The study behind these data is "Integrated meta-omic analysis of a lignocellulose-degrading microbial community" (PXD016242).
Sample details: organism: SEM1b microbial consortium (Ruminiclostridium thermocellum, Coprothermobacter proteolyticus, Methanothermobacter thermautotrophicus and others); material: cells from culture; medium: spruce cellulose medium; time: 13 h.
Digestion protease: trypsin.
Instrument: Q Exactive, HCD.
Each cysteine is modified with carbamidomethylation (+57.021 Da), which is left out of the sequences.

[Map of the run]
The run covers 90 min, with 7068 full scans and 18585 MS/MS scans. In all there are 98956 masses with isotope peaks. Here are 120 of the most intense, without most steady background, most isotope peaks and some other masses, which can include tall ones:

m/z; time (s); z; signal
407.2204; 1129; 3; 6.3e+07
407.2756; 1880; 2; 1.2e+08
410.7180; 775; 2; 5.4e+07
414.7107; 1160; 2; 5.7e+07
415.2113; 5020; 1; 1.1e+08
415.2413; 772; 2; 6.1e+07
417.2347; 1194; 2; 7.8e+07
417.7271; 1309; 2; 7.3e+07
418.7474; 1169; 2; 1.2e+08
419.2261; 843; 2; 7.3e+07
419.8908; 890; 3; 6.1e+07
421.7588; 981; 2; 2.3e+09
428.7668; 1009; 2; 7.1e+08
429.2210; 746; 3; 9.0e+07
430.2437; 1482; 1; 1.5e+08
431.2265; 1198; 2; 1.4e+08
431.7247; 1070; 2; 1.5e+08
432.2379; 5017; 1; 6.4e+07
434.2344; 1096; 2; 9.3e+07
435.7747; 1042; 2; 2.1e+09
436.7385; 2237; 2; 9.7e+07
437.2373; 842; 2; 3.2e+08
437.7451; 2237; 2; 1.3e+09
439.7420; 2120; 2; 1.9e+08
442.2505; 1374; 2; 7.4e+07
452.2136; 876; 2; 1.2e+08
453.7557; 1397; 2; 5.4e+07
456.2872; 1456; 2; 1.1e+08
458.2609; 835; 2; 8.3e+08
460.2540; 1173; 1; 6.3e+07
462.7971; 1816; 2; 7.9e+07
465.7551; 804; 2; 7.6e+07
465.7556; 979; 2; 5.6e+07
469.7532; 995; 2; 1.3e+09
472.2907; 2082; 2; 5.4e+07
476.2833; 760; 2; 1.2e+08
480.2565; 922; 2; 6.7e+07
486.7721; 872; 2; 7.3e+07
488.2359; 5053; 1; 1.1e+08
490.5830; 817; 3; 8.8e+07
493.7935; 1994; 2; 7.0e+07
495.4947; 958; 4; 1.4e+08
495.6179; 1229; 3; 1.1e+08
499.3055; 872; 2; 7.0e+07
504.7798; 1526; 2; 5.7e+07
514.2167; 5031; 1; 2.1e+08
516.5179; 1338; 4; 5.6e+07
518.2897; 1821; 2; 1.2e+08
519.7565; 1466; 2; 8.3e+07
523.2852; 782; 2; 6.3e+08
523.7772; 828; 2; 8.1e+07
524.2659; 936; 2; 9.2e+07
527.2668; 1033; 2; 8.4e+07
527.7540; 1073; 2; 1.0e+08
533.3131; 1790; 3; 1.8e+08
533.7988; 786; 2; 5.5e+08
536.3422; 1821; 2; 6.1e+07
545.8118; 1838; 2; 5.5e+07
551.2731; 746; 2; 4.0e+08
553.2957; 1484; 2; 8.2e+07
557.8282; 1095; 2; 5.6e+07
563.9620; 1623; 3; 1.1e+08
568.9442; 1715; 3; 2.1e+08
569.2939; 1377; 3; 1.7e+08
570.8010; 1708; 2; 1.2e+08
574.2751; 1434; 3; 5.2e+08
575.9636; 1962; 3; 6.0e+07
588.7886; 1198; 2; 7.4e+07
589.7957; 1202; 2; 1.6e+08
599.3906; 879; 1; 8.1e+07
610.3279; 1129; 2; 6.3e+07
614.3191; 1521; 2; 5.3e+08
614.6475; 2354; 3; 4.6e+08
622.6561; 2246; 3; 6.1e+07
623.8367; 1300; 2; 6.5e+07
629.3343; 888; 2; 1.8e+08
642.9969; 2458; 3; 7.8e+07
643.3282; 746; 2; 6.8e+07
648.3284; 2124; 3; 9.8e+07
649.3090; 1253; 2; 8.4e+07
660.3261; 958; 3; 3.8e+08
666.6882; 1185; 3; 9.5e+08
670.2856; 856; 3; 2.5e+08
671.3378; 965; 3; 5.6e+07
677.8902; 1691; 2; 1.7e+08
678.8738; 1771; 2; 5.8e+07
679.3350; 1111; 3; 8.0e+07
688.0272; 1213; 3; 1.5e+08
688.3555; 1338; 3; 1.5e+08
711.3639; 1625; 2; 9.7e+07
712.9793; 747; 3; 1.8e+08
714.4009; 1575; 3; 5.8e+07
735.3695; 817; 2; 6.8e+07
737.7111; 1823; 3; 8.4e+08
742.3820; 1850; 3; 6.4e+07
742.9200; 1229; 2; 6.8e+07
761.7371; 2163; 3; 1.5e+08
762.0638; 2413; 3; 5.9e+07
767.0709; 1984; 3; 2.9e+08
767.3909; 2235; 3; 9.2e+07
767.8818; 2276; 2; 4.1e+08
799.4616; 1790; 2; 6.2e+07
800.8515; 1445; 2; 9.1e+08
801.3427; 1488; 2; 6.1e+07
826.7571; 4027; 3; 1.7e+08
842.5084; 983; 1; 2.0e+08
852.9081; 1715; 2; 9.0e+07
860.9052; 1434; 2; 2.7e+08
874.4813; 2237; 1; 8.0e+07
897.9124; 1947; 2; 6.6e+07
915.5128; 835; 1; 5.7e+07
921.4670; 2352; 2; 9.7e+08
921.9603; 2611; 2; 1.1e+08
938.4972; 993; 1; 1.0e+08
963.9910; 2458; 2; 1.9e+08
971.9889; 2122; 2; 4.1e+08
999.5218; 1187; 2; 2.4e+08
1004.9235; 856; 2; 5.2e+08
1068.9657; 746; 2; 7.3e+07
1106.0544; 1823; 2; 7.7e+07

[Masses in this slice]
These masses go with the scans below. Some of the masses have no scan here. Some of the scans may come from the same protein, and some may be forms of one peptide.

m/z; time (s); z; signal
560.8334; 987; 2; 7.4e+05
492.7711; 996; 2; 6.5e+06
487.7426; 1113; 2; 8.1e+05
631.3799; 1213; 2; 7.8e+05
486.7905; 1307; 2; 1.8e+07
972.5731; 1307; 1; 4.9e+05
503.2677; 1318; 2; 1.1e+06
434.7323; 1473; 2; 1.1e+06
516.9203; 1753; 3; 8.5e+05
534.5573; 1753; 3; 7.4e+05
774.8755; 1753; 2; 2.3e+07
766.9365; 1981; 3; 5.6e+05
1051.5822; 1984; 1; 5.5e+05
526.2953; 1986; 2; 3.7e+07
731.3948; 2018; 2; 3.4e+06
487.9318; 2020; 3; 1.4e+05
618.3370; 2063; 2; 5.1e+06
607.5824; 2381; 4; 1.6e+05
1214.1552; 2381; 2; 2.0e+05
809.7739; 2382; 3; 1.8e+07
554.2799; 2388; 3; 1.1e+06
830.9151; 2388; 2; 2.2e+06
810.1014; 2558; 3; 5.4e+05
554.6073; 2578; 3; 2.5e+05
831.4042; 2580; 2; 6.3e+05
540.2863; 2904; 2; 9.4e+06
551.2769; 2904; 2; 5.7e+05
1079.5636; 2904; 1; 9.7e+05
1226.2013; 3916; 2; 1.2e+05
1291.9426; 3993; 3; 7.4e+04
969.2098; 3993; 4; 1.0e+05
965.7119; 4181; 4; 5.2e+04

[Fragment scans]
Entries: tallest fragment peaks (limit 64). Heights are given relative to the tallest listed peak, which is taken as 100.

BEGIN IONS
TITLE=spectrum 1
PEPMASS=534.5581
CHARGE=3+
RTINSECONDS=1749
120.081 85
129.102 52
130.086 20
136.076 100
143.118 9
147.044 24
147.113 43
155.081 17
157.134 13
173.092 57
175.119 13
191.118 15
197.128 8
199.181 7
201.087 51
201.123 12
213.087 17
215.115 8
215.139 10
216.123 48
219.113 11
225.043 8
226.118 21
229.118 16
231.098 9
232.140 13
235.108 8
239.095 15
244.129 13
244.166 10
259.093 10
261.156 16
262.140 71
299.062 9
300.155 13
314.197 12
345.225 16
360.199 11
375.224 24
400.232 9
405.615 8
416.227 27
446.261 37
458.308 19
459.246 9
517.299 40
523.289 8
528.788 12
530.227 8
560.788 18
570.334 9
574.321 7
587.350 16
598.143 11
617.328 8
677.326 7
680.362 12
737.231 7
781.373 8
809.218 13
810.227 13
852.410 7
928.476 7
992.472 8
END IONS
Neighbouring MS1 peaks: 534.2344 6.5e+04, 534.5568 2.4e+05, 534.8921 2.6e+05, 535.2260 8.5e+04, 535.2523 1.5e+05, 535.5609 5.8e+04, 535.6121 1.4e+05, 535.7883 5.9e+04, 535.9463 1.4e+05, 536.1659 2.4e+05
Interpretation: AEVEDPDLYAAIDK + an iron(III) ion in place of three protons (+52.911 Da) (site open)
Reliability: 90%
Source protein: Ribosome hibernation promoting factor (yfiA, B5Y948, Coprothermobacter proteolyticus)
Peak labels: 129.102: y1-H2O, 130.086: y1-NH3, 136.076: Y immonium, 147.113: y1, 173.092: a2, 201.087: b2, 201.123: internal-EV-CO, 213.087: internal-DP, 229.118: internal-EV, 235.108: internal-YA, 244.129: y2-H2O, 262.140: y2, 300.155: b3, 375.224: y3, 446.261: y4, 517.299: y5, 680.362: y6, 809.218: b7, 810.227: b7 isotope

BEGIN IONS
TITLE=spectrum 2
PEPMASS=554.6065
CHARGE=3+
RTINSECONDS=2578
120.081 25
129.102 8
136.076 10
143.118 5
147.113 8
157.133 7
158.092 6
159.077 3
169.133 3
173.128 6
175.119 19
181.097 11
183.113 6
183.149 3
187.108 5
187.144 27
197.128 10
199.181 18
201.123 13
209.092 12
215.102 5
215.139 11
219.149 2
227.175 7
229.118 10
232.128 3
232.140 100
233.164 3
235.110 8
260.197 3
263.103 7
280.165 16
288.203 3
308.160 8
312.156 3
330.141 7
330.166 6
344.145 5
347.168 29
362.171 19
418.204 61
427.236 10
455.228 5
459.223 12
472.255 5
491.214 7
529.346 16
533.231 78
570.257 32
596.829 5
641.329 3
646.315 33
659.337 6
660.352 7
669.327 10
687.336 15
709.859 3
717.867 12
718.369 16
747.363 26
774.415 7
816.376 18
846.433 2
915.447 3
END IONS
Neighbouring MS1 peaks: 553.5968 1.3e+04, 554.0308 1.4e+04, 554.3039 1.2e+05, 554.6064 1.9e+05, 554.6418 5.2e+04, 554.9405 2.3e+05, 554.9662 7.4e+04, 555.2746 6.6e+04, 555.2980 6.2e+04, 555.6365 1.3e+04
Interpretation: EPVFDVEVTLDAN(+0.98)GR
Reliability: 99%
Source protein: Ribosome hibernation promoting factor (yfiA, B5Y948, Coprothermobacter proteolyticus)
Peak labels: 120.081: F immonium, 158.092: y1-NH3, 169.133: internal-PV-CO, 173.128: internal-VT-CO, 175.119: y1, 183.113: internal-VT-H2O, 187.108: internal-DV-CO, 187.144: internal-TL-CO, 197.128: internal-PV, 201.123: internal-VT, 209.092: b2-H2O, 215.102: internal-DV, 215.139: internal-TL, 229.118: internal-VE, 232.140: y2, 235.110: internal-FD-CO, 263.103: internal-FD, 308.160: b3-H2O, 312.156: internal-EVT-H2O, 330.141: y3-NH3, 330.166: internal-EVT, 344.145: internal-DVE, 347.168: y3, 362.171: internal-VFD, 418.204: y4, 455.228: b4-H2O, 459.223: internal-PVFD, 491.214: internal-FDVE, 533.231: y5, 570.257: b5-H2O, 646.315: y6, 659.337: a6, 669.327: b6-H2O, 687.336: b6, 747.363: y7, 816.376: b7, 846.433: y8, 915.447: b8

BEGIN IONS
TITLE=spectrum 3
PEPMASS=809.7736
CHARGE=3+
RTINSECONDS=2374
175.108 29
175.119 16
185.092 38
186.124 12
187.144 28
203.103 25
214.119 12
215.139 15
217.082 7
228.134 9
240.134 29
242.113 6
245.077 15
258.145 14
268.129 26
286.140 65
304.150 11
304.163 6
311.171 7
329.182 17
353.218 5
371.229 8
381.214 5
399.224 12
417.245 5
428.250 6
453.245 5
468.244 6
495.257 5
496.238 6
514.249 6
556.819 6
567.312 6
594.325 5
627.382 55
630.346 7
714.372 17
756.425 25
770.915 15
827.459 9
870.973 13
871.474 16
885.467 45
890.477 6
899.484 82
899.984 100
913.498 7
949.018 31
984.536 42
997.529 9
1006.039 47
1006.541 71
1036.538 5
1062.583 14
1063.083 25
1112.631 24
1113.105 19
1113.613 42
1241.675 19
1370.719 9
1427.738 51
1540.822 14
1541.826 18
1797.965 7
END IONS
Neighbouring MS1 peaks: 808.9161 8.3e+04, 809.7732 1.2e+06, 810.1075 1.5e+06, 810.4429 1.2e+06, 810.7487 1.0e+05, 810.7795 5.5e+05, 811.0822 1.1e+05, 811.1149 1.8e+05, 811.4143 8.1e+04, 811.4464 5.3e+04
Interpretation: TTTLNVGSLLGEEKVEEPLIER
Reliability: 99%
Source protein: Ribosome hibernation promoting factor (yfiA, B5Y948, Coprothermobacter proteolyticus)
Peak labels: 175.108: a2, 175.119: y1, 185.092: b2-H2O, 186.124: internal-NV-CO, 187.144: internal-TL-CO, 203.103: b2, 214.119: internal-NV, 215.139: internal-TL, 228.134: internal-LN, 240.134: internal-EK-H2O, 258.145: internal-EK, 286.140: b3-H2O, 304.150: b3, 304.163: y2, 311.171: internal-TLN-H2O, 329.182: internal-TLN, 371.229: internal-GSLL, 399.224: b4-H2O, 417.245: y3, 428.250: internal-TLNV, 514.249: b5-NH3, 556.819: y9^2, 627.382: y5, 630.346: b6, 714.372: y12^2, 756.425: y6, 770.915: y13^2, 827.459: y14^2, 870.973: y15^2, 871.474: y15^2 isotope, 885.467: y7, 890.477: y16-H2O^2, 899.484: y16^2, 899.984: y16^2 isotope, 949.018: y17^2, 984.536: y8, 997.529: b19-NH3^2, 1006.039: b19^2, 1006.541: b19^2 isotope, 1062.583: b20^2, 1063.083: b20^2 isotope, 1112.631: y9, 1113.105: y20^2, 1113.613: y20^2 isotope, 1241.675: y10, 1370.719: y11, 1427.738: y12, 1540.822: y13, 1541.826: y13 isotope, 1797.965: y16

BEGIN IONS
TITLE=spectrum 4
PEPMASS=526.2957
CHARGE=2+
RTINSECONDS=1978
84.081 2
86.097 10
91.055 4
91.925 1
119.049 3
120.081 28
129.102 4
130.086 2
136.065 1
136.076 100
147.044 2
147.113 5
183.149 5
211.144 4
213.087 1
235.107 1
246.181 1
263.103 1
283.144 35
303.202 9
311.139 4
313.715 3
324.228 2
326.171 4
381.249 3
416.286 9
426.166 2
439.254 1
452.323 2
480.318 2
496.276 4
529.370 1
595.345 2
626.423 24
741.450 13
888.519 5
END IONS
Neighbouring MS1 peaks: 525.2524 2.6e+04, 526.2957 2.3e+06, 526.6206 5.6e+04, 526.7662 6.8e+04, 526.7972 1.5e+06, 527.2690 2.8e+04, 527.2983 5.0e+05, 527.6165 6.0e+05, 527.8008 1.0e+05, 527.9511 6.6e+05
Interpretation: YFDPILGVK
Reliability: 99%
Source protein: Ribosome hibernation promoting factor (yfiA, B5Y948, Coprothermobacter proteolyticus)
Peak labels: 84.081: K-NH3 immonium, 86.097: L/I immonium, 120.081: F immonium, 129.102: y1-H2O, 130.086: y1-NH3, 136.076: Y immonium, 147.113: y1, 183.149: internal-PI-CO, 211.144: internal-PI, 213.087: internal-DP, 235.107: internal-FD-CO, 246.181: y2, 263.103: internal-FD, 283.144: a2, 303.202: y3, 311.139: b2, 313.715: y6^2, 324.228: internal-PIL, 326.171: internal-DPI, 381.249: internal-PILG, 416.286: y4, 426.166: b3, 439.254: internal-DPIL, 480.318: internal-PILGV, 529.370: y5, 626.423: y6, 741.450: y7, 888.519: y8

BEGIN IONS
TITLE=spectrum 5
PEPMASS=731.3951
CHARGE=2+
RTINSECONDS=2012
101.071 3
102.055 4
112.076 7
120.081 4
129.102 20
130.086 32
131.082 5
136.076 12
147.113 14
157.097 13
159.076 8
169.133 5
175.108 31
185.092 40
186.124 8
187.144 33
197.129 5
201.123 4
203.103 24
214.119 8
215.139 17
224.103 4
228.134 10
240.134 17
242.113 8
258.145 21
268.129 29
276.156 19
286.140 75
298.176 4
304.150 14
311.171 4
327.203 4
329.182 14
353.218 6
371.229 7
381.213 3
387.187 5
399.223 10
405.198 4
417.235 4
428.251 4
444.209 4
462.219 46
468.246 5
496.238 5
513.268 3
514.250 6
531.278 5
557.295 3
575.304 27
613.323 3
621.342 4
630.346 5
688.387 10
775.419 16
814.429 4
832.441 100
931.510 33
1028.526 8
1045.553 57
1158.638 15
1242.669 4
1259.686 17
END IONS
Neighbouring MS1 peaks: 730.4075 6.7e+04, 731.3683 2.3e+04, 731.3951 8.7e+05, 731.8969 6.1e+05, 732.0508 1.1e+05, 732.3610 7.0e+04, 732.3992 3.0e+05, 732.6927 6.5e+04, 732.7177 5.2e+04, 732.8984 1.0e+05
Compared with scan 3, the neutral mass is about 965.52 Da lighter. Shared peaks include that scan's b2, b3 and b6. Shifted by that mass: that scan's y9 to 147.113 (y1 here), y10 to 276.156 (y2 here), y11 to 405.198 (y3 here), y12 to 462.219 (y4 here), y13 to 575.304 (y5 here).
Interpretation: TTTLNVGSLLGEEK
Reliability: 99%
Source protein: Ribosome hibernation promoting factor (yfiA, B5Y948, Coprothermobacter proteolyticus)
Peak labels: 102.055: E immonium, 129.102: y1-H2O, 130.086: y1-NH3, 147.113: y1, 157.097: internal-VG, 175.108: a2, 185.092: b2-H2O, 186.124: internal-NV-CO, 187.144: internal-TL-CO, 197.129: internal-TL-H2O, 201.123: internal-SL, 203.103: b2, 214.119: internal-NV, 215.139: internal-TL, 228.134: internal-LN, 258.145: y2-H2O, 276.156: y2, 286.140: b3-H2O, 304.150: b3, 311.171: internal-TLN-H2O, 327.203: internal-LNV, 329.182: internal-TLN, 371.229: internal-GSLL, 387.187: y3-H2O, 399.223: b4-H2O, 405.198: y3, 417.235: b4, 428.251: internal-TLNV, 444.209: y4-H2O, 462.219: y4, 513.268: b5-H2O, 514.250: b5-NH3, 531.278: b5, 557.295: y5-H2O, 575.304: y5, 613.323: b6-NH3, 621.342: y12-H2O^2, 630.346: b6, 688.387: y6, 775.419: y7, 814.429: y8-H2O, 832.441: y8, 931.510: y9, 1028.526: y10-NH3, 1045.553: y10, 1158.638: y11, 1242.669: y12-NH3, 1259.686: y12

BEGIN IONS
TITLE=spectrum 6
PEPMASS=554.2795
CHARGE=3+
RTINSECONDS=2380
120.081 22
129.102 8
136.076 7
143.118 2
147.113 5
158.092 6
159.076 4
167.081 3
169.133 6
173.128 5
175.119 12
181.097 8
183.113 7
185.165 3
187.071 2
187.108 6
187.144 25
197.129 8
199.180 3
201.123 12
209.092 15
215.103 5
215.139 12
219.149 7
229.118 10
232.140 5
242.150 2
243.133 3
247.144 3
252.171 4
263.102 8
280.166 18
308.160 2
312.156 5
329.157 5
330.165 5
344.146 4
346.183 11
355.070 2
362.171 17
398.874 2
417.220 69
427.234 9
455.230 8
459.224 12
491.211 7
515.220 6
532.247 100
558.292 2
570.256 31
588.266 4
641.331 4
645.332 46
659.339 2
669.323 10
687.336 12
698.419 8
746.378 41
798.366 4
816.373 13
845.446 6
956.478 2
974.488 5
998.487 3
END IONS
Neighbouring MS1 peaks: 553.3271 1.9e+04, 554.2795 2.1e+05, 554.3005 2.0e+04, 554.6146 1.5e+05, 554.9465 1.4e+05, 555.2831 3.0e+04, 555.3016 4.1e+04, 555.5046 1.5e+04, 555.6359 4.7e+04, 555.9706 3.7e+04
Compared with scan 2, this peptide measures about 0.98 Da lighter. The peaks in common include that scan's b6, b7, y1 and y2. Moved by the same mass: scan 2's y3 to 346.183, y4 to 417.220, y5 to 532.247, y6 to 645.332, y7 to 746.378.
Interpretation: EPVFDVEVTLDANGR
Reliability: 99%
Source protein: Ribosome hibernation promoting factor (yfiA, B5Y948, Coprothermobacter proteolyticus)
Peak labels: 120.081: F immonium, 158.092: y1-NH3, 159.076: internal-DA-CO, 169.133: internal-PV-CO, 173.128: internal-VT-CO, 175.119: y1, 183.113: internal-VT-H2O, 187.071: internal-DA, 187.108: internal-DV-CO, 187.144: internal-TL-CO, 197.129: internal-PV, 201.123: internal-VT, 209.092: b2-H2O, 215.103: internal-DV, 215.139: internal-TL, 219.149: internal-VF-CO, 229.118: internal-VE, 232.140: y2, 247.144: internal-VF, 263.102: internal-FD, 308.160: b3-H2O, 312.156: internal-EVT-H2O, 329.157: y3-NH3, 330.165: internal-EVT, 344.146: internal-DVE, 346.183: y3, 362.171: internal-VFD, 417.220: y4, 455.230: b4-H2O, 459.224: internal-PVFD, 491.211: internal-FDVE, 515.220: y5-NH3, 532.247: y5, 558.292: internal-PVFDV, 570.256: b5-H2O, 588.266: b5, 645.332: y6, 659.339: a6, 669.323: b6-H2O, 687.336: b6, 746.378: y7, 798.366: b7-H2O, 816.373: b7, 845.446: y8, 956.478: y9-H2O, 974.488: y9, 998.487: b9-H2O

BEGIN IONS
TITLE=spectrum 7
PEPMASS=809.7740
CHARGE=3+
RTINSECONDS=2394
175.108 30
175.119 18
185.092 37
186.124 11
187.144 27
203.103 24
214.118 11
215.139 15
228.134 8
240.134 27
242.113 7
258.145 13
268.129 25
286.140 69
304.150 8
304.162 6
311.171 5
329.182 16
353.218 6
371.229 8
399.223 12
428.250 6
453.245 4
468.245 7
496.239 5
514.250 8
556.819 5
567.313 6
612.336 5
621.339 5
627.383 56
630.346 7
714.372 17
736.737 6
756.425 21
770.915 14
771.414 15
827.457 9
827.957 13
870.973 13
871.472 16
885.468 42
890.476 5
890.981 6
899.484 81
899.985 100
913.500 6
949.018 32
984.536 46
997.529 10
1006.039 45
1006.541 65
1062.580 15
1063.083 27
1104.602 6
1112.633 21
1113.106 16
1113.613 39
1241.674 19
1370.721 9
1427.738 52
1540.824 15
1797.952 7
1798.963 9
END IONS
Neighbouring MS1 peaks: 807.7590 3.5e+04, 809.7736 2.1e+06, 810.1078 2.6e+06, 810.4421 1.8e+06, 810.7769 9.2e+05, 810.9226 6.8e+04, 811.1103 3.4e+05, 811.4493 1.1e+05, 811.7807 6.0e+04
The same precursor as scan 3 and at about the same time. Shared peaks include that scan's y13, y13^2, y14^2, y15^2, y16, y16^2, y17^2 and y20^2.
Interpretation: TTTLNVGSLLGEEKVEEPLIER
Reliability: 99%
Source protein: Ribosome hibernation promoting factor (yfiA, B5Y948, Coprothermobacter proteolyticus)
Peak labels: 175.108: a2, 175.119: y1, 185.092: b2-H2O, 186.124: internal-NV-CO, 187.144: internal-TL-CO, 203.103: b2, 214.118: internal-NV, 215.139: internal-TL, 228.134: internal-LN, 240.134: internal-EK-H2O, 258.145: internal-EK, 286.140: b3-H2O, 304.150: b3, 304.162: y2, 311.171: internal-TLN-H2O, 329.182: internal-TLN, 371.229: internal-GSLL, 399.223: b4-H2O, 428.250: internal-TLNV, 514.250: b5-NH3, 556.819: y9^2, 612.336: b6-H2O, 621.339: y10^2, 627.383: y5, 630.346: b6, 714.372: y12^2, 756.425: y6, 770.915: y13^2, 771.414: y13^2 isotope, 827.457: y14^2, 827.957: y14^2 isotope, 870.973: y15^2, 871.472: y15^2 isotope, 885.468: y7, 890.476: y16-H2O^2, 890.981: y16-H2O^2 isotope, 899.484: y16^2, 899.985: y16^2 isotope, 949.018: y17^2, 984.536: y8, 997.529: b19-NH3^2, 1006.039: b19^2, 1006.541: b19^2 isotope, 1062.580: b20^2, 1063.083: b20^2 isotope, 1104.602: y20-NH3^2, 1112.633: y9, 1113.106: y20^2, 1113.613: y20^2 isotope, 1241.674: y10, 1370.721: y11, 1427.738: y12, 1540.824: y13, 1797.952: y16, 1798.963: y16 isotope

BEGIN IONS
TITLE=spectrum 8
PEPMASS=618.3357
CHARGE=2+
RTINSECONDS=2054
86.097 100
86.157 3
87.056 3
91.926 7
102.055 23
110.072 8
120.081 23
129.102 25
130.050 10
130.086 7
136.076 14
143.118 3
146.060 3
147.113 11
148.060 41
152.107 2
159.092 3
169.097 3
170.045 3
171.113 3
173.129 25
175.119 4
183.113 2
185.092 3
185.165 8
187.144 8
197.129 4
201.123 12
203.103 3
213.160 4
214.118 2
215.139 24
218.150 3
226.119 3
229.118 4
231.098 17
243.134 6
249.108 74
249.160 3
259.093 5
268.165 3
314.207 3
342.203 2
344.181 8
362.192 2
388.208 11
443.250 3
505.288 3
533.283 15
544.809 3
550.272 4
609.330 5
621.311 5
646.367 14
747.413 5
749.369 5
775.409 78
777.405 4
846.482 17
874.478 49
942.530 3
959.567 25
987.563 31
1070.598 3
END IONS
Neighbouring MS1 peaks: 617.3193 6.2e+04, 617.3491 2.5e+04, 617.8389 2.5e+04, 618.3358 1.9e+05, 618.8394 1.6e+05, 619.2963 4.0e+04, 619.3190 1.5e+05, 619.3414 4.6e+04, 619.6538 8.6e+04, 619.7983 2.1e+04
Interpretation: RGYGVIEVLTE
Reliability: 95%
Source protein: Ribosome hibernation promoting factor (yfiA, B5Y948, Coprothermobacter proteolyticus)
Peak labels: 86.097: L/I immonium, 102.055: E immonium, 130.050: y1-H2O, 136.076: Y immonium, 148.060: y1, 185.165: internal-VI-CO, 187.144: internal-LT-CO, 197.129: internal-LT-H2O, 201.123: internal-EV-CO, 213.160: internal-VI, 215.139: internal-LT, 229.118: internal-EV, 231.098: y2-H2O, 243.134: internal-IE, 249.108: y2, 314.207: internal-VLT, 342.203: internal-VIE, 344.181: y3-H2O, 362.192: y3, 388.208: b7^2, 443.250: y4-H2O, 505.288: a5, 533.283: b5, 544.809: b10^2, 609.330: precursor-H2O^2, 646.367: b6, 747.413: a7, 775.409: b7, 846.482: a8, 874.478: b8, 959.567: a9, 987.563: b9, 1070.598: b10-H2O

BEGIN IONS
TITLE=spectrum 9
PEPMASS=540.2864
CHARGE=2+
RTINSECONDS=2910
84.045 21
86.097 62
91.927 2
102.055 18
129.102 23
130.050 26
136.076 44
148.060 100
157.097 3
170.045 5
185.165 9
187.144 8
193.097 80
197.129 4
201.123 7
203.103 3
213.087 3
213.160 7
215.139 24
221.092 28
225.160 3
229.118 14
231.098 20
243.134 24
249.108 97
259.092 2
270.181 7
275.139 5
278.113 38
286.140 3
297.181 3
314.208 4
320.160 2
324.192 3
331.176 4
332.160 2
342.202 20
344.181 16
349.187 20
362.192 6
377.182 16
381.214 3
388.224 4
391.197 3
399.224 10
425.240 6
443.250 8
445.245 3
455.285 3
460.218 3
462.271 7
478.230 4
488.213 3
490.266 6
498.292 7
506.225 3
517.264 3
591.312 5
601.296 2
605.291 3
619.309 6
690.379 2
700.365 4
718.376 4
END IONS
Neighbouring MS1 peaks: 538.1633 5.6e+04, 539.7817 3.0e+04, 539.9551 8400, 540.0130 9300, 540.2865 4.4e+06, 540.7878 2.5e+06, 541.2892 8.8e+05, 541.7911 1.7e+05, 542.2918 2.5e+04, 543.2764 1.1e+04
Relative to scan 8, the neutral mass is about 156.10 Da lighter. Recurring here: scan 8's y1, y2 and y3. Moved by the same mass: scan 8's b5 to 377.182 (b4 here), b6 to 490.266 (b5 here), b7 to 619.309 (b6 here), b8 to 718.376 (b7 here).
Interpretation: GYGVIEVLTE
Reliability: 99%
Source protein: Ribosome hibernation promoting factor (yfiA, B5Y948, Coprothermobacter proteolyticus)
Peak labels: 84.045: E-H2O immonium, 86.097: L/I immonium, 102.055: E immonium, 129.102: internal-GV-CO, 130.050: y1-H2O, 136.076: Y immonium, 148.060: y1, 157.097: internal-GV, 185.165: internal-VI-CO, 187.144: internal-LT-CO, 193.097: a2, 197.129: internal-LT-H2O, 201.123: internal-EV-CO, 213.160: internal-VI, 215.139: internal-LT, 221.092: b2, 229.118: internal-EV, 231.098: y2-H2O, 243.134: internal-IE, 249.108: y2, 270.181: internal-GVI, 278.113: b3, 314.208: internal-VLT, 320.160: internal-YGV, 324.192: internal-VIE-H2O, 342.202: internal-VIE, 344.181: y3-H2O, 349.187: a4, 362.192: y3, 377.182: b4, 399.224: internal-GVIE, 443.250: y4-H2O, 455.285: internal-IEVL, 462.271: a5, 490.266: b5, 591.312: a6, 601.296: b6-H2O, 619.309: b6, 690.379: a7, 700.365: b7-H2O, 718.376: b7

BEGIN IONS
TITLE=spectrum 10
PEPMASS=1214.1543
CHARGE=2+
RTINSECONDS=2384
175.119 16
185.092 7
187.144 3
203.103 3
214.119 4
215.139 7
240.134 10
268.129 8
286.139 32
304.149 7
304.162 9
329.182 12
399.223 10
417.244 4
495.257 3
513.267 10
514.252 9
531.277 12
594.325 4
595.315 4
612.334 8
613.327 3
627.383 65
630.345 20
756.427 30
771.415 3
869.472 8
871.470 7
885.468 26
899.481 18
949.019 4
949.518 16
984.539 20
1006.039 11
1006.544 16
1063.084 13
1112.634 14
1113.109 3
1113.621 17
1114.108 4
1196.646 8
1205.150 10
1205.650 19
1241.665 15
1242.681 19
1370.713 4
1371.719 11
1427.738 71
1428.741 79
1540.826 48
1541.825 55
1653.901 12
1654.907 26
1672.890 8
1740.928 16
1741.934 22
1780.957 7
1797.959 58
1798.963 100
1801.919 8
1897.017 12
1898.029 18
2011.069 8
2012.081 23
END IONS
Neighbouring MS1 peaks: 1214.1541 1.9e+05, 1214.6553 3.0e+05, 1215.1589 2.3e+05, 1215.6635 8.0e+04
The same neutral mass as scan 3, at another charge and at about the same time. The peaks in common include scan 3's y10, y11, y12, y13, y16, y16^2, y17^2 and y20^2.
Interpretation: TTTLNVGSLLGEEKVEEPLIER
Reliability: 99%
Source protein: Ribosome hibernation promoting factor (yfiA, B5Y948, Coprothermobacter proteolyticus)
Peak labels: 175.119: y1, 185.092: b2-H2O, 187.144: internal-TL-CO, 203.103: b2, 214.119: internal-NV, 215.139: internal-TL, 286.139: b3-H2O, 304.149: b3, 304.162: y2, 329.182: internal-TLN, 399.223: b4-H2O, 417.244: y3, 513.267: b5-H2O, 514.252: b5-NH3, 531.277: b5, 612.334: b6-H2O, 613.327: b6-NH3, 627.383: y5, 630.345: b6, 756.427: y6, 869.472: b9-H2O, 885.468: y7, 899.481: y16^2, 949.019: y17^2, 984.539: y8, 1006.039: b19^2, 1006.544: b19^2 isotope, 1112.634: y9, 1113.109: y20^2, 1205.150: precursor-H2O^2, 1205.650: precursor-NH3^2, 1241.665: y10, 1370.713: y11, 1427.738: y12, 1428.741: y12 isotope, 1540.826: y13, 1541.825: y13 isotope, 1653.901: y14, 1740.928: y15, 1741.934: y15 isotope, 1780.957: y16-NH3, 1797.959: y16, 1798.963: y16 isotope, 1897.017: y17, 1898.029: y17 isotope, 2011.069: b19

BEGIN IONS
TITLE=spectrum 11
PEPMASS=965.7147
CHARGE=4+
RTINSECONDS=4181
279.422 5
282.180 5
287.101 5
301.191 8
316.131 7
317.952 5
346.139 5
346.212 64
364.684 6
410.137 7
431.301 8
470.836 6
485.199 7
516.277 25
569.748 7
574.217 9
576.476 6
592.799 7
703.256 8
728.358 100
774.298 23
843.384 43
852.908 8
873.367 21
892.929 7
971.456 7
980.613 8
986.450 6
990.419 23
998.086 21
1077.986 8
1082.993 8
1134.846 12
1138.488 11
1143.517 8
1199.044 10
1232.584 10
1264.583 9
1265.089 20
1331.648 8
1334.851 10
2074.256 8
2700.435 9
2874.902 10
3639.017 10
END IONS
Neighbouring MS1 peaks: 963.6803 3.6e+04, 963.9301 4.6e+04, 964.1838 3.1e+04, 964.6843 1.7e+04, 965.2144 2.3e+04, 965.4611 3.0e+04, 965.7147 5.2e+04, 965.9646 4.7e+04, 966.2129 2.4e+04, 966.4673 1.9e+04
Interpretation: FVVLPMSEEEAVLQMESLGHTFFVFM(+15.99)DPDTGNPK as its M+2 isotope
Reliability: 80%
Close rivals: FVVLPMSEEEAVLQ(+0.98)MESLGHTFFVFM(+15.99)DPDTGNPK as its M+1 isotope 10%
Either deamidation, or the instrument picked a heavier isotope.
Source protein: Ribosome hibernation promoting factor (yfiA, B5Y948, Coprothermobacter proteolyticus)
Peak labels, taking the likeliest candidate: 316.131: internal-PMS, 346.212: b3, 364.684: y7^2, 410.137: internal-FM(+15.99)D, 485.199: internal-PDTGN, 516.277: y5, 574.217: internal-PMSEE, 703.256: internal-PMSEEE, 728.358: y7, 843.384: y8, 990.419: y9, 1077.986: y19^2, 1143.517: y20^2, 1232.584: b11, 1331.648: b12

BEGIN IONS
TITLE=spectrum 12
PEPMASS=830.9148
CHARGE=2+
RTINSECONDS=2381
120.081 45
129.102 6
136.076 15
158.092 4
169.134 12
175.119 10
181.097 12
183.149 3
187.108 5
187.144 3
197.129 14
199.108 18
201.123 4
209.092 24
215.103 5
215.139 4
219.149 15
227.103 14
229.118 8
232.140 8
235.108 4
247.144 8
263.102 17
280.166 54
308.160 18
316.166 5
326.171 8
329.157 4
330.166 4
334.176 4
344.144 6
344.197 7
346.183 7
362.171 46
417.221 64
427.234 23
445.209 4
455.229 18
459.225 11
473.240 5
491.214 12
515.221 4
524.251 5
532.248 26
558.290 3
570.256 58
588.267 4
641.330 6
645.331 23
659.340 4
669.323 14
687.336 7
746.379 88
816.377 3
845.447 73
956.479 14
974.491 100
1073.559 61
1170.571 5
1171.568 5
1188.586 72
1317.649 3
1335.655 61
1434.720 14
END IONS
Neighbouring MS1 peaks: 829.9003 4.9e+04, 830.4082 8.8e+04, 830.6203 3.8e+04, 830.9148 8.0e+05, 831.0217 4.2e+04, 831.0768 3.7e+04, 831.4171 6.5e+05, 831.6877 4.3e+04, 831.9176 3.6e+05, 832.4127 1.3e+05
The same neutral mass as scan 6, in a different charge state and at about the same time. Shared peaks include scan 6's y2, y3, y4, y5, y6, y7, y8 and y9.
Interpretation: EPVFDVEVTLDANGR
Reliability: 99%
Source protein: Ribosome hibernation promoting factor (yfiA, B5Y948, Coprothermobacter proteolyticus)
Peak labels: 120.081: F immonium, 158.092: y1-NH3, 169.134: internal-PV-CO, 175.119: y1, 187.108: internal-DV-CO, 187.144: internal-TL-CO, 197.129: internal-PV, 199.108: a2, 201.123: internal-VT, 209.092: b2-H2O, 215.103: internal-DV, 215.139: internal-TL, 219.149: internal-VF-CO, 227.103: b2, 229.118: internal-VE, 232.140: y2, 235.108: internal-FD-CO, 247.144: internal-VF, 263.102: internal-FD, 308.160: b3-H2O, 326.171: b3, 329.157: y3-NH3, 330.166: internal-EVT, 344.144: internal-DVE, 344.197: internal-PVF, 346.183: y3, 362.171: internal-VFD, 417.221: y4, 455.229: b4-H2O, 459.225: internal-PVFD, 473.240: b4, 491.214: internal-FDVE, 515.221: y5-NH3, 532.248: y5, 558.290: internal-PVFDV, 570.256: b5-H2O, 588.267: b5, 645.331: y6, 659.340: a6, 669.323: b6-H2O, 687.336: b6, 746.379: y7, 816.377: b7, 845.447: y8, 956.479: y9-H2O, 974.491: y9, 1073.559: y10, 1170.571: y11-H2O, 1171.568: y11-NH3, 1188.586: y11, 1317.649: y12-H2O, 1335.655: y12, 1434.720: y13

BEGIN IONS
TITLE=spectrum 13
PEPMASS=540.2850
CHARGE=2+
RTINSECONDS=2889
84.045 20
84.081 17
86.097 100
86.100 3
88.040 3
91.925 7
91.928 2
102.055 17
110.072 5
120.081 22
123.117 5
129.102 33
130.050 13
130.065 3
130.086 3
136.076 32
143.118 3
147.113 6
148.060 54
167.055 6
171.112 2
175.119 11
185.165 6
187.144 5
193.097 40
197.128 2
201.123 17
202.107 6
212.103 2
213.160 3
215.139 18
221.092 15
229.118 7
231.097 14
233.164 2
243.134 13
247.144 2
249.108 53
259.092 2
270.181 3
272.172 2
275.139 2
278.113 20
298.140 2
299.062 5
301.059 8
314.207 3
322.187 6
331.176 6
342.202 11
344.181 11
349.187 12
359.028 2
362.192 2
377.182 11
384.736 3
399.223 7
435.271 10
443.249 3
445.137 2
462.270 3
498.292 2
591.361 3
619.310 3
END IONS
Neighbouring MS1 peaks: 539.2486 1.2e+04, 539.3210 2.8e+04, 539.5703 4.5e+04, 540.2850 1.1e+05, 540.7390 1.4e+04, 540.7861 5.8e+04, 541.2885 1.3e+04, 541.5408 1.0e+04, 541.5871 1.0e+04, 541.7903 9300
The same precursor as scan 9 and at about the same time. Shared peaks include that scan's b2, b3, b4, b6, y1, y2 and y3.
Interpretation: GYGVIEVLTE
Reliability: 99%
Source protein: Ribosome hibernation promoting factor (yfiA, B5Y948, Coprothermobacter proteolyticus)
Peak labels: 84.045: E-H2O immonium, 86.097: L/I immonium, 102.055: E immonium, 130.050: y1-H2O, 136.076: Y immonium, 148.060: y1, 185.165: internal-VI-CO, 187.144: internal-LT-CO, 193.097: a2, 197.128: internal-LT-H2O, 201.123: internal-EV-CO, 213.160: internal-VI, 215.139: internal-LT, 221.092: b2, 229.118: internal-EV, 231.097: y2-H2O, 243.134: internal-IE, 249.108: y2, 270.181: internal-GVI, 278.113: b3, 314.207: internal-VLT, 342.202: internal-VIE, 344.181: y3-H2O, 349.187: a4, 362.192: y3, 377.182: b4, 399.223: internal-GVIE, 443.249: y4-H2O, 619.310: b6

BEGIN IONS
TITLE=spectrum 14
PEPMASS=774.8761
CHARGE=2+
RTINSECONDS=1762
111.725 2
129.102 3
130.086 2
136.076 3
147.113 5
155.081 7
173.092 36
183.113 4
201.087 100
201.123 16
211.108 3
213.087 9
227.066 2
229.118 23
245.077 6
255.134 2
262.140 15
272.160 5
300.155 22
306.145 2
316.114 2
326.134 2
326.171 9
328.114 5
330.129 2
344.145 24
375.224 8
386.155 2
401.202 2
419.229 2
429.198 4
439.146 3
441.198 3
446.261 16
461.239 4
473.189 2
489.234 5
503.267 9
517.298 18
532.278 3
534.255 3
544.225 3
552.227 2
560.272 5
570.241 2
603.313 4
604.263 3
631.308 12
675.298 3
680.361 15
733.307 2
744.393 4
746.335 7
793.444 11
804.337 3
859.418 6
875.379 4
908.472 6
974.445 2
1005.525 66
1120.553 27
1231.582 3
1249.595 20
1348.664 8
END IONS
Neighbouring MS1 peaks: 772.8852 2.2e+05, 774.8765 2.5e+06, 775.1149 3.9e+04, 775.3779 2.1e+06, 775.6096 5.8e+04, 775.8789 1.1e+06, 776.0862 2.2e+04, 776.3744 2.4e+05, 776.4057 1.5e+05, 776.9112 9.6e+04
Compared with scan 1, this peptide measures about 52.91 Da lighter. Shared peaks include that scan's b2, b3, y1, y2, y3, y4, y5 and y6.
Interpretation: AEVEDPDLYAAIDK
Reliability: 99%
Source protein: Ribosome hibernation promoting factor (yfiA, B5Y948, Coprothermobacter proteolyticus)
Peak labels: 129.102: y1-H2O, 130.086: y1-NH3, 136.076: Y immonium, 147.113: y1, 173.092: a2, 201.087: b2, 201.123: internal-EV-CO, 211.108: internal-EV-H2O, 213.087: internal-DP, 227.066: internal-ED-H2O, 229.118: internal-EV, 245.077: internal-ED, 262.140: y2, 272.160: a3, 300.155: b3, 306.145: internal-YAA, 326.134: internal-VED-H2O, 326.171: internal-PDL, 328.114: internal-DPD, 344.145: internal-VED, 375.224: y3, 401.202: a4, 419.229: internal-LYAA, 429.198: b4, 441.198: internal-VEDP, 446.261: y4, 473.189: internal-EVED, 489.234: internal-PDLY, 503.267: y9^2, 517.298: y5, 544.225: b5, 560.272: internal-PDLYA, 631.308: internal-PDLYAA, 680.361: y6, 793.444: y7, 908.472: y8, 1005.525: y9, 1120.553: y10, 1231.582: y11-H2O, 1249.595: y11, 1348.664: y12

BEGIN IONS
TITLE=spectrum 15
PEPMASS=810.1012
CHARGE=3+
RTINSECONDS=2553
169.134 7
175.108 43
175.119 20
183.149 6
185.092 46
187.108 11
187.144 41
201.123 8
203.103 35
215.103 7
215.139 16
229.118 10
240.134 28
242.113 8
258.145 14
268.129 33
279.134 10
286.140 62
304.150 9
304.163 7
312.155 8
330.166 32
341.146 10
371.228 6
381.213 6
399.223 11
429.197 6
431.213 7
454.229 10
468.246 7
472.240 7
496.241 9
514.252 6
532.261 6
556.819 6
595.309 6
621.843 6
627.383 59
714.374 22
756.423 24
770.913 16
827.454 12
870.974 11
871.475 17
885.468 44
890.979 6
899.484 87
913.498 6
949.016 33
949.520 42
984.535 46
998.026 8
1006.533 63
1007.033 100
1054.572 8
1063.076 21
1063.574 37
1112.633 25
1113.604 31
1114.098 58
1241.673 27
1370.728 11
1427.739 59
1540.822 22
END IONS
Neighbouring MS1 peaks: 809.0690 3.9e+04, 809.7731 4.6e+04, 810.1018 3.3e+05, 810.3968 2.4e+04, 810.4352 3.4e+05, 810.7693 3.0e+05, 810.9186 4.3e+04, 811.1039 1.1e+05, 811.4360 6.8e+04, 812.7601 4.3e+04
Relative to scan 7, the neutral mass is about 0.98 Da heavier. Shared peaks include that scan's y12, y12^2, y13, y13^2, y14^2, y15^2, y16^2 and y17^2. Moved by the same mass, divided by the ion's charge: that scan's b19^2 to 1006.533, b20^2 to 1063.076, y20^2 to 1113.604.
Interpretation: TTTLN(+0.98)VGSLLGEEKVEEPLIER
Reliability: 99%
Source protein: Ribosome hibernation promoting factor (yfiA, B5Y948, Coprothermobacter proteolyticus)
Peak labels: 175.108: a2, 175.119: y1, 185.092: b2-H2O, 187.108: internal-N(+0.98)V-CO, 187.144: internal-TL-CO, 201.123: internal-SL, 203.103: b2, 215.103: internal-N(+0.98)V, 215.139: internal-TL, 229.118: internal-LN(+0.98), 240.134: internal-EK-H2O, 258.145: internal-EK, 286.140: b3-H2O, 304.150: b3, 304.163: y2, 312.155: internal-TLN(+0.98)-H2O, 330.166: internal-TLN(+0.98), 371.228: internal-GSLL, 399.223: b4-H2O, 429.197: internal-LGEE, 431.213: internal-TTLN(+0.98), 514.252: b5-H2O, 532.261: b5, 556.819: y9^2, 627.383: y5, 714.374: y12^2, 756.423: y6, 770.913: y13^2, 827.454: y14^2, 870.974: y15^2, 871.475: y15^2 isotope, 885.468: y7, 899.484: y16^2, 949.016: y17^2, 949.520: y17^2 isotope, 984.535: y8, 1006.533: b19^2, 1007.033: b19^2 isotope, 1063.076: b20^2, 1063.574: b20^2 isotope, 1112.633: y9, 1113.604: y20^2, 1114.098: y20^2 isotope, 1241.673: y10, 1370.728: y11, 1427.739: y12, 1540.822: y13

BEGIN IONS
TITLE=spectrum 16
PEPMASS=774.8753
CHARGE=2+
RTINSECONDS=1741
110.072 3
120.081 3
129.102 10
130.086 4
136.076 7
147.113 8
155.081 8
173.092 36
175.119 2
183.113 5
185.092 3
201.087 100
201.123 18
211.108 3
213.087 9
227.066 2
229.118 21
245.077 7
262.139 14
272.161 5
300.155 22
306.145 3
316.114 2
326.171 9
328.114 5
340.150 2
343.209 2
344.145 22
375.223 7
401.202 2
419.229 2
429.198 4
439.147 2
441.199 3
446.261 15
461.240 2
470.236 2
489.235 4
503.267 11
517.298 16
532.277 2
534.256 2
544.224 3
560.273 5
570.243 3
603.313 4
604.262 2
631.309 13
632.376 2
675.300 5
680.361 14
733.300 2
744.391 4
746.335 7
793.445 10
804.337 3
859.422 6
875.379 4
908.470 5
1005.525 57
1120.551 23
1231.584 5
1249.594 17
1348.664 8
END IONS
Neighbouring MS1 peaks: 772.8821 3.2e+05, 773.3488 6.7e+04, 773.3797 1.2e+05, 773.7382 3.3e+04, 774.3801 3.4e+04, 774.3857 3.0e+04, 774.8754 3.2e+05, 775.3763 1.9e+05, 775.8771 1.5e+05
Same precursor as scan 14 and at about the same time. Recurring here: scan 14's y6, y7, y8, y9, y9^2, y10, y11 and y12.
Interpretation: AEVEDPDLYAAIDK
Reliability: 99%
Source protein: Ribosome hibernation promoting factor (yfiA, B5Y948, Coprothermobacter proteolyticus)
Peak labels: 129.102: y1-H2O, 130.086: y1-NH3, 136.076: Y immonium, 147.113: y1, 173.092: a2, 185.092: internal-DP-CO, 201.087: b2, 201.123: internal-EV-CO, 211.108: internal-EV-H2O, 213.087: internal-DP, 227.066: internal-ED-H2O, 229.118: internal-EV, 245.077: internal-ED, 262.139: y2, 272.161: a3, 300.155: b3, 306.145: internal-YAA, 326.171: internal-PDL, 328.114: internal-DPD, 344.145: internal-VED, 375.223: y3, 401.202: a4, 419.229: internal-LYAA, 429.198: b4, 441.199: internal-VEDP, 446.261: y4, 489.235: internal-PDLY, 503.267: y9^2, 517.298: y5, 544.224: b5, 560.273: internal-PDLYA, 631.309: internal-PDLYAA, 680.361: y6, 793.445: y7, 908.470: y8, 1005.525: y9, 1120.551: y10, 1231.584: y11-H2O, 1249.594: y11, 1348.664: y12

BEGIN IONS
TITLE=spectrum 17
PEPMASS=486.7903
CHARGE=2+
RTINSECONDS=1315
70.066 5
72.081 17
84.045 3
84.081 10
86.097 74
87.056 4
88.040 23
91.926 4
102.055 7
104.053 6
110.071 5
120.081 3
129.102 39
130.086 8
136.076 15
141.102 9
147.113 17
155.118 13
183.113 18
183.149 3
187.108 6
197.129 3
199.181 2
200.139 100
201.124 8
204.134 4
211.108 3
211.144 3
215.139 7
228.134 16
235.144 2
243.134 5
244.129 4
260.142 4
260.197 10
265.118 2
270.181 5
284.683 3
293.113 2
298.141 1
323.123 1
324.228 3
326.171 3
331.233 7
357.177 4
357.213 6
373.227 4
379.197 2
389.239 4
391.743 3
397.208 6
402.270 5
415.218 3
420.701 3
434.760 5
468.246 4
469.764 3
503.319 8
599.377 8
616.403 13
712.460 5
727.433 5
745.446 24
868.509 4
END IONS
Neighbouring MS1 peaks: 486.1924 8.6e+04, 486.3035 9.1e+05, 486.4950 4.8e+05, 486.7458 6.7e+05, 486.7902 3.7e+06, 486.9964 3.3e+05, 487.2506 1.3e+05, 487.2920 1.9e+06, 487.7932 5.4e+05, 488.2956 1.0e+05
Interpretation: NIELTAAIK
Reliability: 99%
Source protein: Ribosome hibernation promoting factor (yfiA, B5Y948, Coprothermobacter proteolyticus)
Peak labels: 84.045: E-H2O immonium, 84.081: K-NH3 immonium, 86.097: L/I immonium, 87.056: a1, 102.055: E immonium, 129.102: y1-H2O, 130.086: y1-NH3, 147.113: y1, 197.129: internal-LT-H2O, 200.139: a2, 211.108: b2-NH3, 215.139: internal-LT, 228.134: b2, 243.134: internal-IE, 244.129: internal-TAA, 260.197: y2, 331.233: y3, 357.177: b3, 357.213: internal-LTAA, 373.227: y7^2, 402.270: y4, 415.218: internal-ELTA, 503.319: y5, 599.377: y6-NH3, 616.403: y6, 727.433: y7-H2O, 745.446: y7

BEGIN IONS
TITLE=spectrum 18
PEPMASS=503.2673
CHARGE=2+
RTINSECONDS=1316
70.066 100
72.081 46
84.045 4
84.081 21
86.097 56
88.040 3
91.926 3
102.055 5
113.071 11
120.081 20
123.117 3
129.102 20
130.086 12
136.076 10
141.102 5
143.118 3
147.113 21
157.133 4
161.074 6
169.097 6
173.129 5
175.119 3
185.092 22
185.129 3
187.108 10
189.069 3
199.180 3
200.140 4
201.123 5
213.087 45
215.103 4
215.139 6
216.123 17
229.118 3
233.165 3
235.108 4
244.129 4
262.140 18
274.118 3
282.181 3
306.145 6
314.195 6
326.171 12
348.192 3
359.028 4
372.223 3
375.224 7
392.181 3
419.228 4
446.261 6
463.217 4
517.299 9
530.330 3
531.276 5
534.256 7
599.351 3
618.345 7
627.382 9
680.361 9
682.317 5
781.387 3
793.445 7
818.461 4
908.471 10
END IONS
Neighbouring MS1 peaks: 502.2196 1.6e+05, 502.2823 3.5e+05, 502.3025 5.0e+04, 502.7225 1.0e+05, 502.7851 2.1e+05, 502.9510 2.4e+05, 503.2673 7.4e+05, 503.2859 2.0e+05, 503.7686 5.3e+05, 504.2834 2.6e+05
Relative to scan 16, this peptide measures about 543.22 Da lighter. Shared peaks include that scan's y1, y2, y3, y4, y5, y6, y7 and y8.
Interpretation: PDLYAAIDK
Reliability: 99%
Source protein: Ribosome hibernation promoting factor (yfiA, B5Y948, Coprothermobacter proteolyticus)
Peak labels: 70.066: P immonium, 84.081: K-NH3 immonium, 86.097: L/I immonium, 88.040: D immonium, 129.102: y1-H2O, 130.086: y1-NH3, 136.076: Y immonium, 147.113: y1, 157.133: internal-AI-CO, 185.092: a2, 185.129: internal-AI, 201.123: internal-DL-CO, 213.087: b2, 229.118: internal-DL, 235.108: internal-YA, 244.129: y2-H2O, 262.140: y2, 306.145: internal-YAA, 326.171: b3, 348.192: internal-LYA, 375.224: y3, 392.181: internal-DLY, 419.228: internal-LYAA, 446.261: y4, 463.217: internal-DLYA, 517.299: y5, 680.361: y6, 793.445: y7, 908.471: y8

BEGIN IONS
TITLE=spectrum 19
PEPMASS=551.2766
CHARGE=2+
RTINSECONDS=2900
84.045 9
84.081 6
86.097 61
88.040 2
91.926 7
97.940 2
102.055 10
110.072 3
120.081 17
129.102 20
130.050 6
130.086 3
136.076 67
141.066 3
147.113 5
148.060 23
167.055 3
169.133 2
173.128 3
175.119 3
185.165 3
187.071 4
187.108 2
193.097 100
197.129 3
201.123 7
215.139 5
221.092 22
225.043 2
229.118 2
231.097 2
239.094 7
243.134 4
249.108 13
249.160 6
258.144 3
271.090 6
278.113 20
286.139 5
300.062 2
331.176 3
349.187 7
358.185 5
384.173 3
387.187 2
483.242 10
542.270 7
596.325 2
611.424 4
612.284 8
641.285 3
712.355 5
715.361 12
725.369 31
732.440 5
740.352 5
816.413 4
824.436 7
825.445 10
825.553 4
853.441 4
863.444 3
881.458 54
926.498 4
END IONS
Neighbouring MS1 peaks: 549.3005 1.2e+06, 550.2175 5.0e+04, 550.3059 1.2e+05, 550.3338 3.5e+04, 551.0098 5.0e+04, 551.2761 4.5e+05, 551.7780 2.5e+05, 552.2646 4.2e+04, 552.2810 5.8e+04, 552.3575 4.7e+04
Compared with scan 9, the neutral mass is about 21.98 Da heavier. Recurring here: that scan's b2, b3, y1 and y2. Shifted by that mass: that scan's b6 to 641.285, b7 to 740.352.
Interpretation: GYGVIEVLTE, carrying a sodium ion in place of a proton (+21.982 Da) at an undetermined site
Reliability: 90%
Source protein: Ribosome hibernation promoting factor (yfiA, B5Y948, Coprothermobacter proteolyticus)
Peak labels: 84.045: E-H2O immonium, 86.097: L/I immonium, 102.055: E immonium, 130.050: y1-H2O, 136.076: Y immonium, 148.060: y1, 193.097: a2, 197.129: internal-LT-H2O, 215.139: internal-LT, 221.092: b2, 231.097: y2-H2O, 249.108: y2, 278.113: b3, 542.270: precursor-H2O^2, 612.284: y5, 641.285: b6, 725.369: y6, 740.352: b7, 824.436: y7, 825.445: a8, 853.441: b8, 863.444: y8-H2O, 881.458: y8

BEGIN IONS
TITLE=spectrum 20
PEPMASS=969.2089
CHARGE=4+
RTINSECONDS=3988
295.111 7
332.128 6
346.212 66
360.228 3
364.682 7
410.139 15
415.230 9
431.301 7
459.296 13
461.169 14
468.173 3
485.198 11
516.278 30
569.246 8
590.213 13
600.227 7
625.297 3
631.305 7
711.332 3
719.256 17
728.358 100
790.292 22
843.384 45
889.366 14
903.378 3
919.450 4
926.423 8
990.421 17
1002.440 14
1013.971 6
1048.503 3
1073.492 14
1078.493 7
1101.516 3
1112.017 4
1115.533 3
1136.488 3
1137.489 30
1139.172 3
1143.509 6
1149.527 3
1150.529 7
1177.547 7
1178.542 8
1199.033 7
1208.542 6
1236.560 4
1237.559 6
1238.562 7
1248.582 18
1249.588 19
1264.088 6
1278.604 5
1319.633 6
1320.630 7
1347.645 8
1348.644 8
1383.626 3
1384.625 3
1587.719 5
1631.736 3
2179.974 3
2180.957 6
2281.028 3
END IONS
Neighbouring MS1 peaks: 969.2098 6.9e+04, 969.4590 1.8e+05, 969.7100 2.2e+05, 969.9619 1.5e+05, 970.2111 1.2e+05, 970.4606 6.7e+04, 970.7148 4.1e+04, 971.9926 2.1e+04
Interpretation: FVVLPM(+15.99)SEEEAVLQMESLGHTFFVFM(+15.99)DPDTGNPK
Reliability: 99%
Source protein: Ribosome hibernation promoting factor (yfiA, B5Y948, Coprothermobacter proteolyticus)
Peak labels: 295.111: internal-FM(+15.99), 332.128: internal-PM(+15.99)S, 346.212: b3, 364.682: y7^2, 410.139: internal-FM(+15.99)D, 415.230: y4, 431.301: a4, 459.296: b4, 461.169: internal-PM(+15.99)SE, 485.198: internal-PDTGN, 516.278: y5, 569.246: y10^2, 590.213: internal-PM(+15.99)SEE, 631.305: y6, 711.332: y7-NH3, 719.256: internal-PM(+15.99)SEEE, 728.358: y7, 843.384: y8, 926.423: y9-CH4SO, 990.421: y9, 1048.503: b9, 1073.492: y10-CH4SO, 1137.489: y10, 1139.172: y30^3, 1143.509: y20^2, 1177.547: b10, 1178.542: b10 isotope, 1199.033: y21-NH3^2, 1236.560: y11, 1248.582: b11, 1249.588: b11 isotope, 1264.088: y22^2, 1319.633: b23^2, 1347.645: b12, 1348.644: b12 isotope, 1383.626: y12, 1384.625: y12 isotope, 1631.736: y14

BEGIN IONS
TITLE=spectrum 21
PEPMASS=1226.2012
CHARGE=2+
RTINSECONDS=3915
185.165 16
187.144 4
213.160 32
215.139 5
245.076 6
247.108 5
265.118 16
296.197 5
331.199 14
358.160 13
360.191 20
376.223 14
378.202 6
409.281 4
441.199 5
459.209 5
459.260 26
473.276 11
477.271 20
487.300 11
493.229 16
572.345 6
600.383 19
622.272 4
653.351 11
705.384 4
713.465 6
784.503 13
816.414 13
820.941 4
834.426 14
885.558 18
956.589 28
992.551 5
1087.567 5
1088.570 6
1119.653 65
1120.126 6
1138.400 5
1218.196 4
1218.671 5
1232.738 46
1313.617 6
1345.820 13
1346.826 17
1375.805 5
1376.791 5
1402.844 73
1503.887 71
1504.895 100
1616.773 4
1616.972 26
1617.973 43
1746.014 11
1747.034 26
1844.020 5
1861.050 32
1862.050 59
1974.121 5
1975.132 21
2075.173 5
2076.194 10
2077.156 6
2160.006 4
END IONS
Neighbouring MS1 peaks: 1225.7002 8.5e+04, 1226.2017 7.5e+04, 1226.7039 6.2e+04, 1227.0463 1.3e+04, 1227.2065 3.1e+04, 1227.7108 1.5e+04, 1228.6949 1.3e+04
Interpretation: unknown

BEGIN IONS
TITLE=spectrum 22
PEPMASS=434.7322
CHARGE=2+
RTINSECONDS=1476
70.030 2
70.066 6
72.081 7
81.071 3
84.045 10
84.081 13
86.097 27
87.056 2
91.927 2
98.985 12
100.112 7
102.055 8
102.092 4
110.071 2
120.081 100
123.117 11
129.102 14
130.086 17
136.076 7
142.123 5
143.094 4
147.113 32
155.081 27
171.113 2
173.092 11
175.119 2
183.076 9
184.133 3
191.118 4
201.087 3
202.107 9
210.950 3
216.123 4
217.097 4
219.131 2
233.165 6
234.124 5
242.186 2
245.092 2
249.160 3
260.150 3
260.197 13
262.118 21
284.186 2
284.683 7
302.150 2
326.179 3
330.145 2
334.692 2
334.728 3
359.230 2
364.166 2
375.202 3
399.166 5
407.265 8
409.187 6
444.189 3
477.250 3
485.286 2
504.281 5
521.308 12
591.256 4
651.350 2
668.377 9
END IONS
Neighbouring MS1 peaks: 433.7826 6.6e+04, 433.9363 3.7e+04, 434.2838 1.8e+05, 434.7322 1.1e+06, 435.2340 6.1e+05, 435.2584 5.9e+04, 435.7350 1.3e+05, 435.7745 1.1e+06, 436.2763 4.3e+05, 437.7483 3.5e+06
Interpretation: EAFNFIK
Reliability: 90%
Source protein: Cytochrome c biogenesis protein transmembrane region (Cthe_1948, A3DGT7, Acetivibrio thermocellus)
Peak labels: 84.045: E-H2O immonium, 84.081: K-NH3 immonium, 86.097: L/I immonium, 87.056: N immonium, 102.055: a1, 120.081: F immonium, 129.102: y1-H2O, 130.086: y1-NH3, 147.113: y1, 173.092: a2, 183.076: b2-H2O, 201.087: b2, 234.124: internal-FN-CO, 242.186: y2-H2O, 260.197: y2, 262.118: internal-FN, 326.179: y5-NH3^2, 330.145: b3-H2O, 334.692: y5^2, 375.202: internal-NFI, 407.265: y3, 409.187: internal-FNF, 444.189: b4-H2O, 504.281: y4-NH3, 521.308: y4, 591.256: b5-H2O, 651.350: y5-NH3, 668.377: y5

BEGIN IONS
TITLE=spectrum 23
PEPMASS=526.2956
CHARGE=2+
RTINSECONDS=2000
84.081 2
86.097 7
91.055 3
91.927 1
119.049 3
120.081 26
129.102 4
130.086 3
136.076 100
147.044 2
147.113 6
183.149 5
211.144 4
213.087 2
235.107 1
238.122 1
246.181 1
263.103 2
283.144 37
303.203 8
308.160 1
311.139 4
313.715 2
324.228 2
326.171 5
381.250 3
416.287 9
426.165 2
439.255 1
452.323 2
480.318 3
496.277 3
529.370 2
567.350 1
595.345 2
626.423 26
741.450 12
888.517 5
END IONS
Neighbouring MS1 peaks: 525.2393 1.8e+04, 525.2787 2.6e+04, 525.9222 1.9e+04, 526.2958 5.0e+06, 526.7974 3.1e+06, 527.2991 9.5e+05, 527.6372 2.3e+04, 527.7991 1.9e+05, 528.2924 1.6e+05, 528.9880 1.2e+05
Same precursor as scan 4 and at about the same time. The peaks in common include that scan's y2, y3, y4, y5, y6, y6^2, y7 and y8.
Interpretation: YFDPILGVK
Reliability: 99%
Source protein: Ribosome hibernation promoting factor (yfiA, B5Y948, Coprothermobacter proteolyticus)
Peak labels: 84.081: K-NH3 immonium, 86.097: L/I immonium, 120.081: F immonium, 129.102: y1-H2O, 130.086: y1-NH3, 136.076: Y immonium, 147.113: y1, 183.149: internal-PI-CO, 211.144: internal-PI, 213.087: internal-DP, 235.107: internal-FD-CO, 246.181: y2, 263.103: internal-FD, 283.144: a2, 303.203: y3, 311.139: b2, 313.715: y6^2, 324.228: internal-PIL, 326.171: internal-DPI, 381.250: internal-PILG, 416.287: y4, 426.165: b3, 439.255: internal-DPIL, 480.318: internal-PILGV, 529.370: y5, 626.423: y6, 741.450: y7, 888.517: y8

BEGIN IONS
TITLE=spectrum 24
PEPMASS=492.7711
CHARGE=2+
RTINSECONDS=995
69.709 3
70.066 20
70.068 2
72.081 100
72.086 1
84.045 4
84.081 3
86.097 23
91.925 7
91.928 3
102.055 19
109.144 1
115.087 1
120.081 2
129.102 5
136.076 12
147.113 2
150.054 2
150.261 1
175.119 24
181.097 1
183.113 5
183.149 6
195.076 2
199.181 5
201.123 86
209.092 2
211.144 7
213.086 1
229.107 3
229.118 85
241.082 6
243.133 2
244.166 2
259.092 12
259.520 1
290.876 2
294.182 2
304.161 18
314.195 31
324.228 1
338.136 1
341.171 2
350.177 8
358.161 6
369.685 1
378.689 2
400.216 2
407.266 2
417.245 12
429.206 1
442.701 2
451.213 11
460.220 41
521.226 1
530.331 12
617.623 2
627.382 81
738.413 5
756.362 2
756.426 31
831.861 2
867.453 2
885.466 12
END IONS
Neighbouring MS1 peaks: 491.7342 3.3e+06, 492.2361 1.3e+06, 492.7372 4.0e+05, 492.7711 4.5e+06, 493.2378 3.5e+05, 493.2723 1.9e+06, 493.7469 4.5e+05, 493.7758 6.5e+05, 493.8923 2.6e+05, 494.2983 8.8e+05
Relative to scan 10, the neutral mass is about 1442.77 Da lighter. The peaks in common include that scan's y1, y2, y3, y5, y6 and y7.
Interpretation: VEEPLIER
Reliability: 99%
Source protein: Ribosome hibernation promoting factor (yfiA, B5Y948, Coprothermobacter proteolyticus)
Peak labels: 70.066: P immonium, 72.081: V immonium, 84.045: E-H2O immonium, 86.097: L/I immonium, 102.055: E immonium, 175.119: y1, 183.149: internal-PL-CO, 201.123: a2, 211.144: internal-PL, 229.118: b2, 241.082: internal-EE-H2O, 243.133: internal-IE, 259.092: internal-EE, 304.161: y2, 314.195: y5^2, 324.228: internal-PLI, 358.161: b3, 400.216: y3-NH3, 417.245: y3, 530.331: y4, 627.382: y5, 738.413: y6-H2O, 756.426: y6, 867.453: y7-H2O, 885.466: y7

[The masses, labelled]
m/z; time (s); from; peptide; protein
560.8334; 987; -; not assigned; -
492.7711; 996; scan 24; VEEPLIER; yfiA
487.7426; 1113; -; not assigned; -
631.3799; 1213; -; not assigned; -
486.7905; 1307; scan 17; NIELTAAIK; yfiA
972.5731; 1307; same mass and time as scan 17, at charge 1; NIELTAAIK; yfiA
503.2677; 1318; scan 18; PDLYAAIDK; yfiA
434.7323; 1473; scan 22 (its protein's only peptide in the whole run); EAFNFIK; Cytochrome c biogenesis protein transmembrane region (A3DGT7) (rests on one peptide)
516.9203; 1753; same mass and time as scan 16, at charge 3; AEVEDPDLYAAIDK; yfiA
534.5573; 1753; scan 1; AEVEDPDLYAAIDK, carrying an iron(III) ion in place of three protons (+52.911 Da) at an undetermined site; yfiA
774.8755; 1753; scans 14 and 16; AEVEDPDLYAAIDK; yfiA
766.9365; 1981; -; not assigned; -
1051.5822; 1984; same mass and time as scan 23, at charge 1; YFDPILGVK; yfiA
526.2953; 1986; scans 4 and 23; YFDPILGVK; yfiA
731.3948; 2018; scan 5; TTTLNVGSLLGEEK; yfiA
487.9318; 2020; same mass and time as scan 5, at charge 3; TTTLNVGSLLGEEK; yfiA
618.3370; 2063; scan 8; RGYGVIEVLTE; yfiA
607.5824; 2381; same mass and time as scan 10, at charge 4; TTTLNVGSLLGEEKVEEPLIER; yfiA
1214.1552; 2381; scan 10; TTTLNVGSLLGEEKVEEPLIER; yfiA
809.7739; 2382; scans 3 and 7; TTTLNVGSLLGEEKVEEPLIER; yfiA
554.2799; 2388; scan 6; EPVFDVEVTLDANGR; yfiA
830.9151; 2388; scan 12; EPVFDVEVTLDANGR; yfiA
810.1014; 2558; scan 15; TTTLN(+0.98)VGSLLGEEKVEEPLIER; yfiA
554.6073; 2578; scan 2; EPVFDVEVTLDAN(+0.98)GR; yfiA
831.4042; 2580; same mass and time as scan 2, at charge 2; EPVFDVEVTLDAN(+0.98)GR; yfiA
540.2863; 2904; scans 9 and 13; GYGVIEVLTE; yfiA
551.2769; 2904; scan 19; GYGVIEVLTE and a sodium ion in place of a proton (+21.982 Da), position not fixed by the fragments; yfiA
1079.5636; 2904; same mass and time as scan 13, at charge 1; GYGVIEVLTE; yfiA
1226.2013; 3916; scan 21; not assigned; -
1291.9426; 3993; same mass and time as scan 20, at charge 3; FVVLPM(+15.99)SEEEAVLQMESLGHTFFVFM(+15.99)DPDTGNPK; yfiA
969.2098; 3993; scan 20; FVVLPM(+15.99)SEEEAVLQMESLGHTFFVFM(+15.99)DPDTGNPK; yfiA
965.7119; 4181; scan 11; FVVLPMSEEEAVLQMESLGHTFFVFM(+15.99)DPDTGNPK as its M+2 isotope (uncertain); yfiA

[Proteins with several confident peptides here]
- Scans 1, 2, 3, 4, 5, 6, 7, 8, 9, 10, 11, 12, 13, 14, 15, 16, 17, 18, 19, 20, 23 and 24: 11 peptides of Ribosome hibernation promoting factor (yfiA, B5Y948, Coprothermobacter proteolyticus). These scans cover residues 15-23, 36-44, 55-69, 73-86, 114-135, 139-172 and 180-190 of its 190 residues.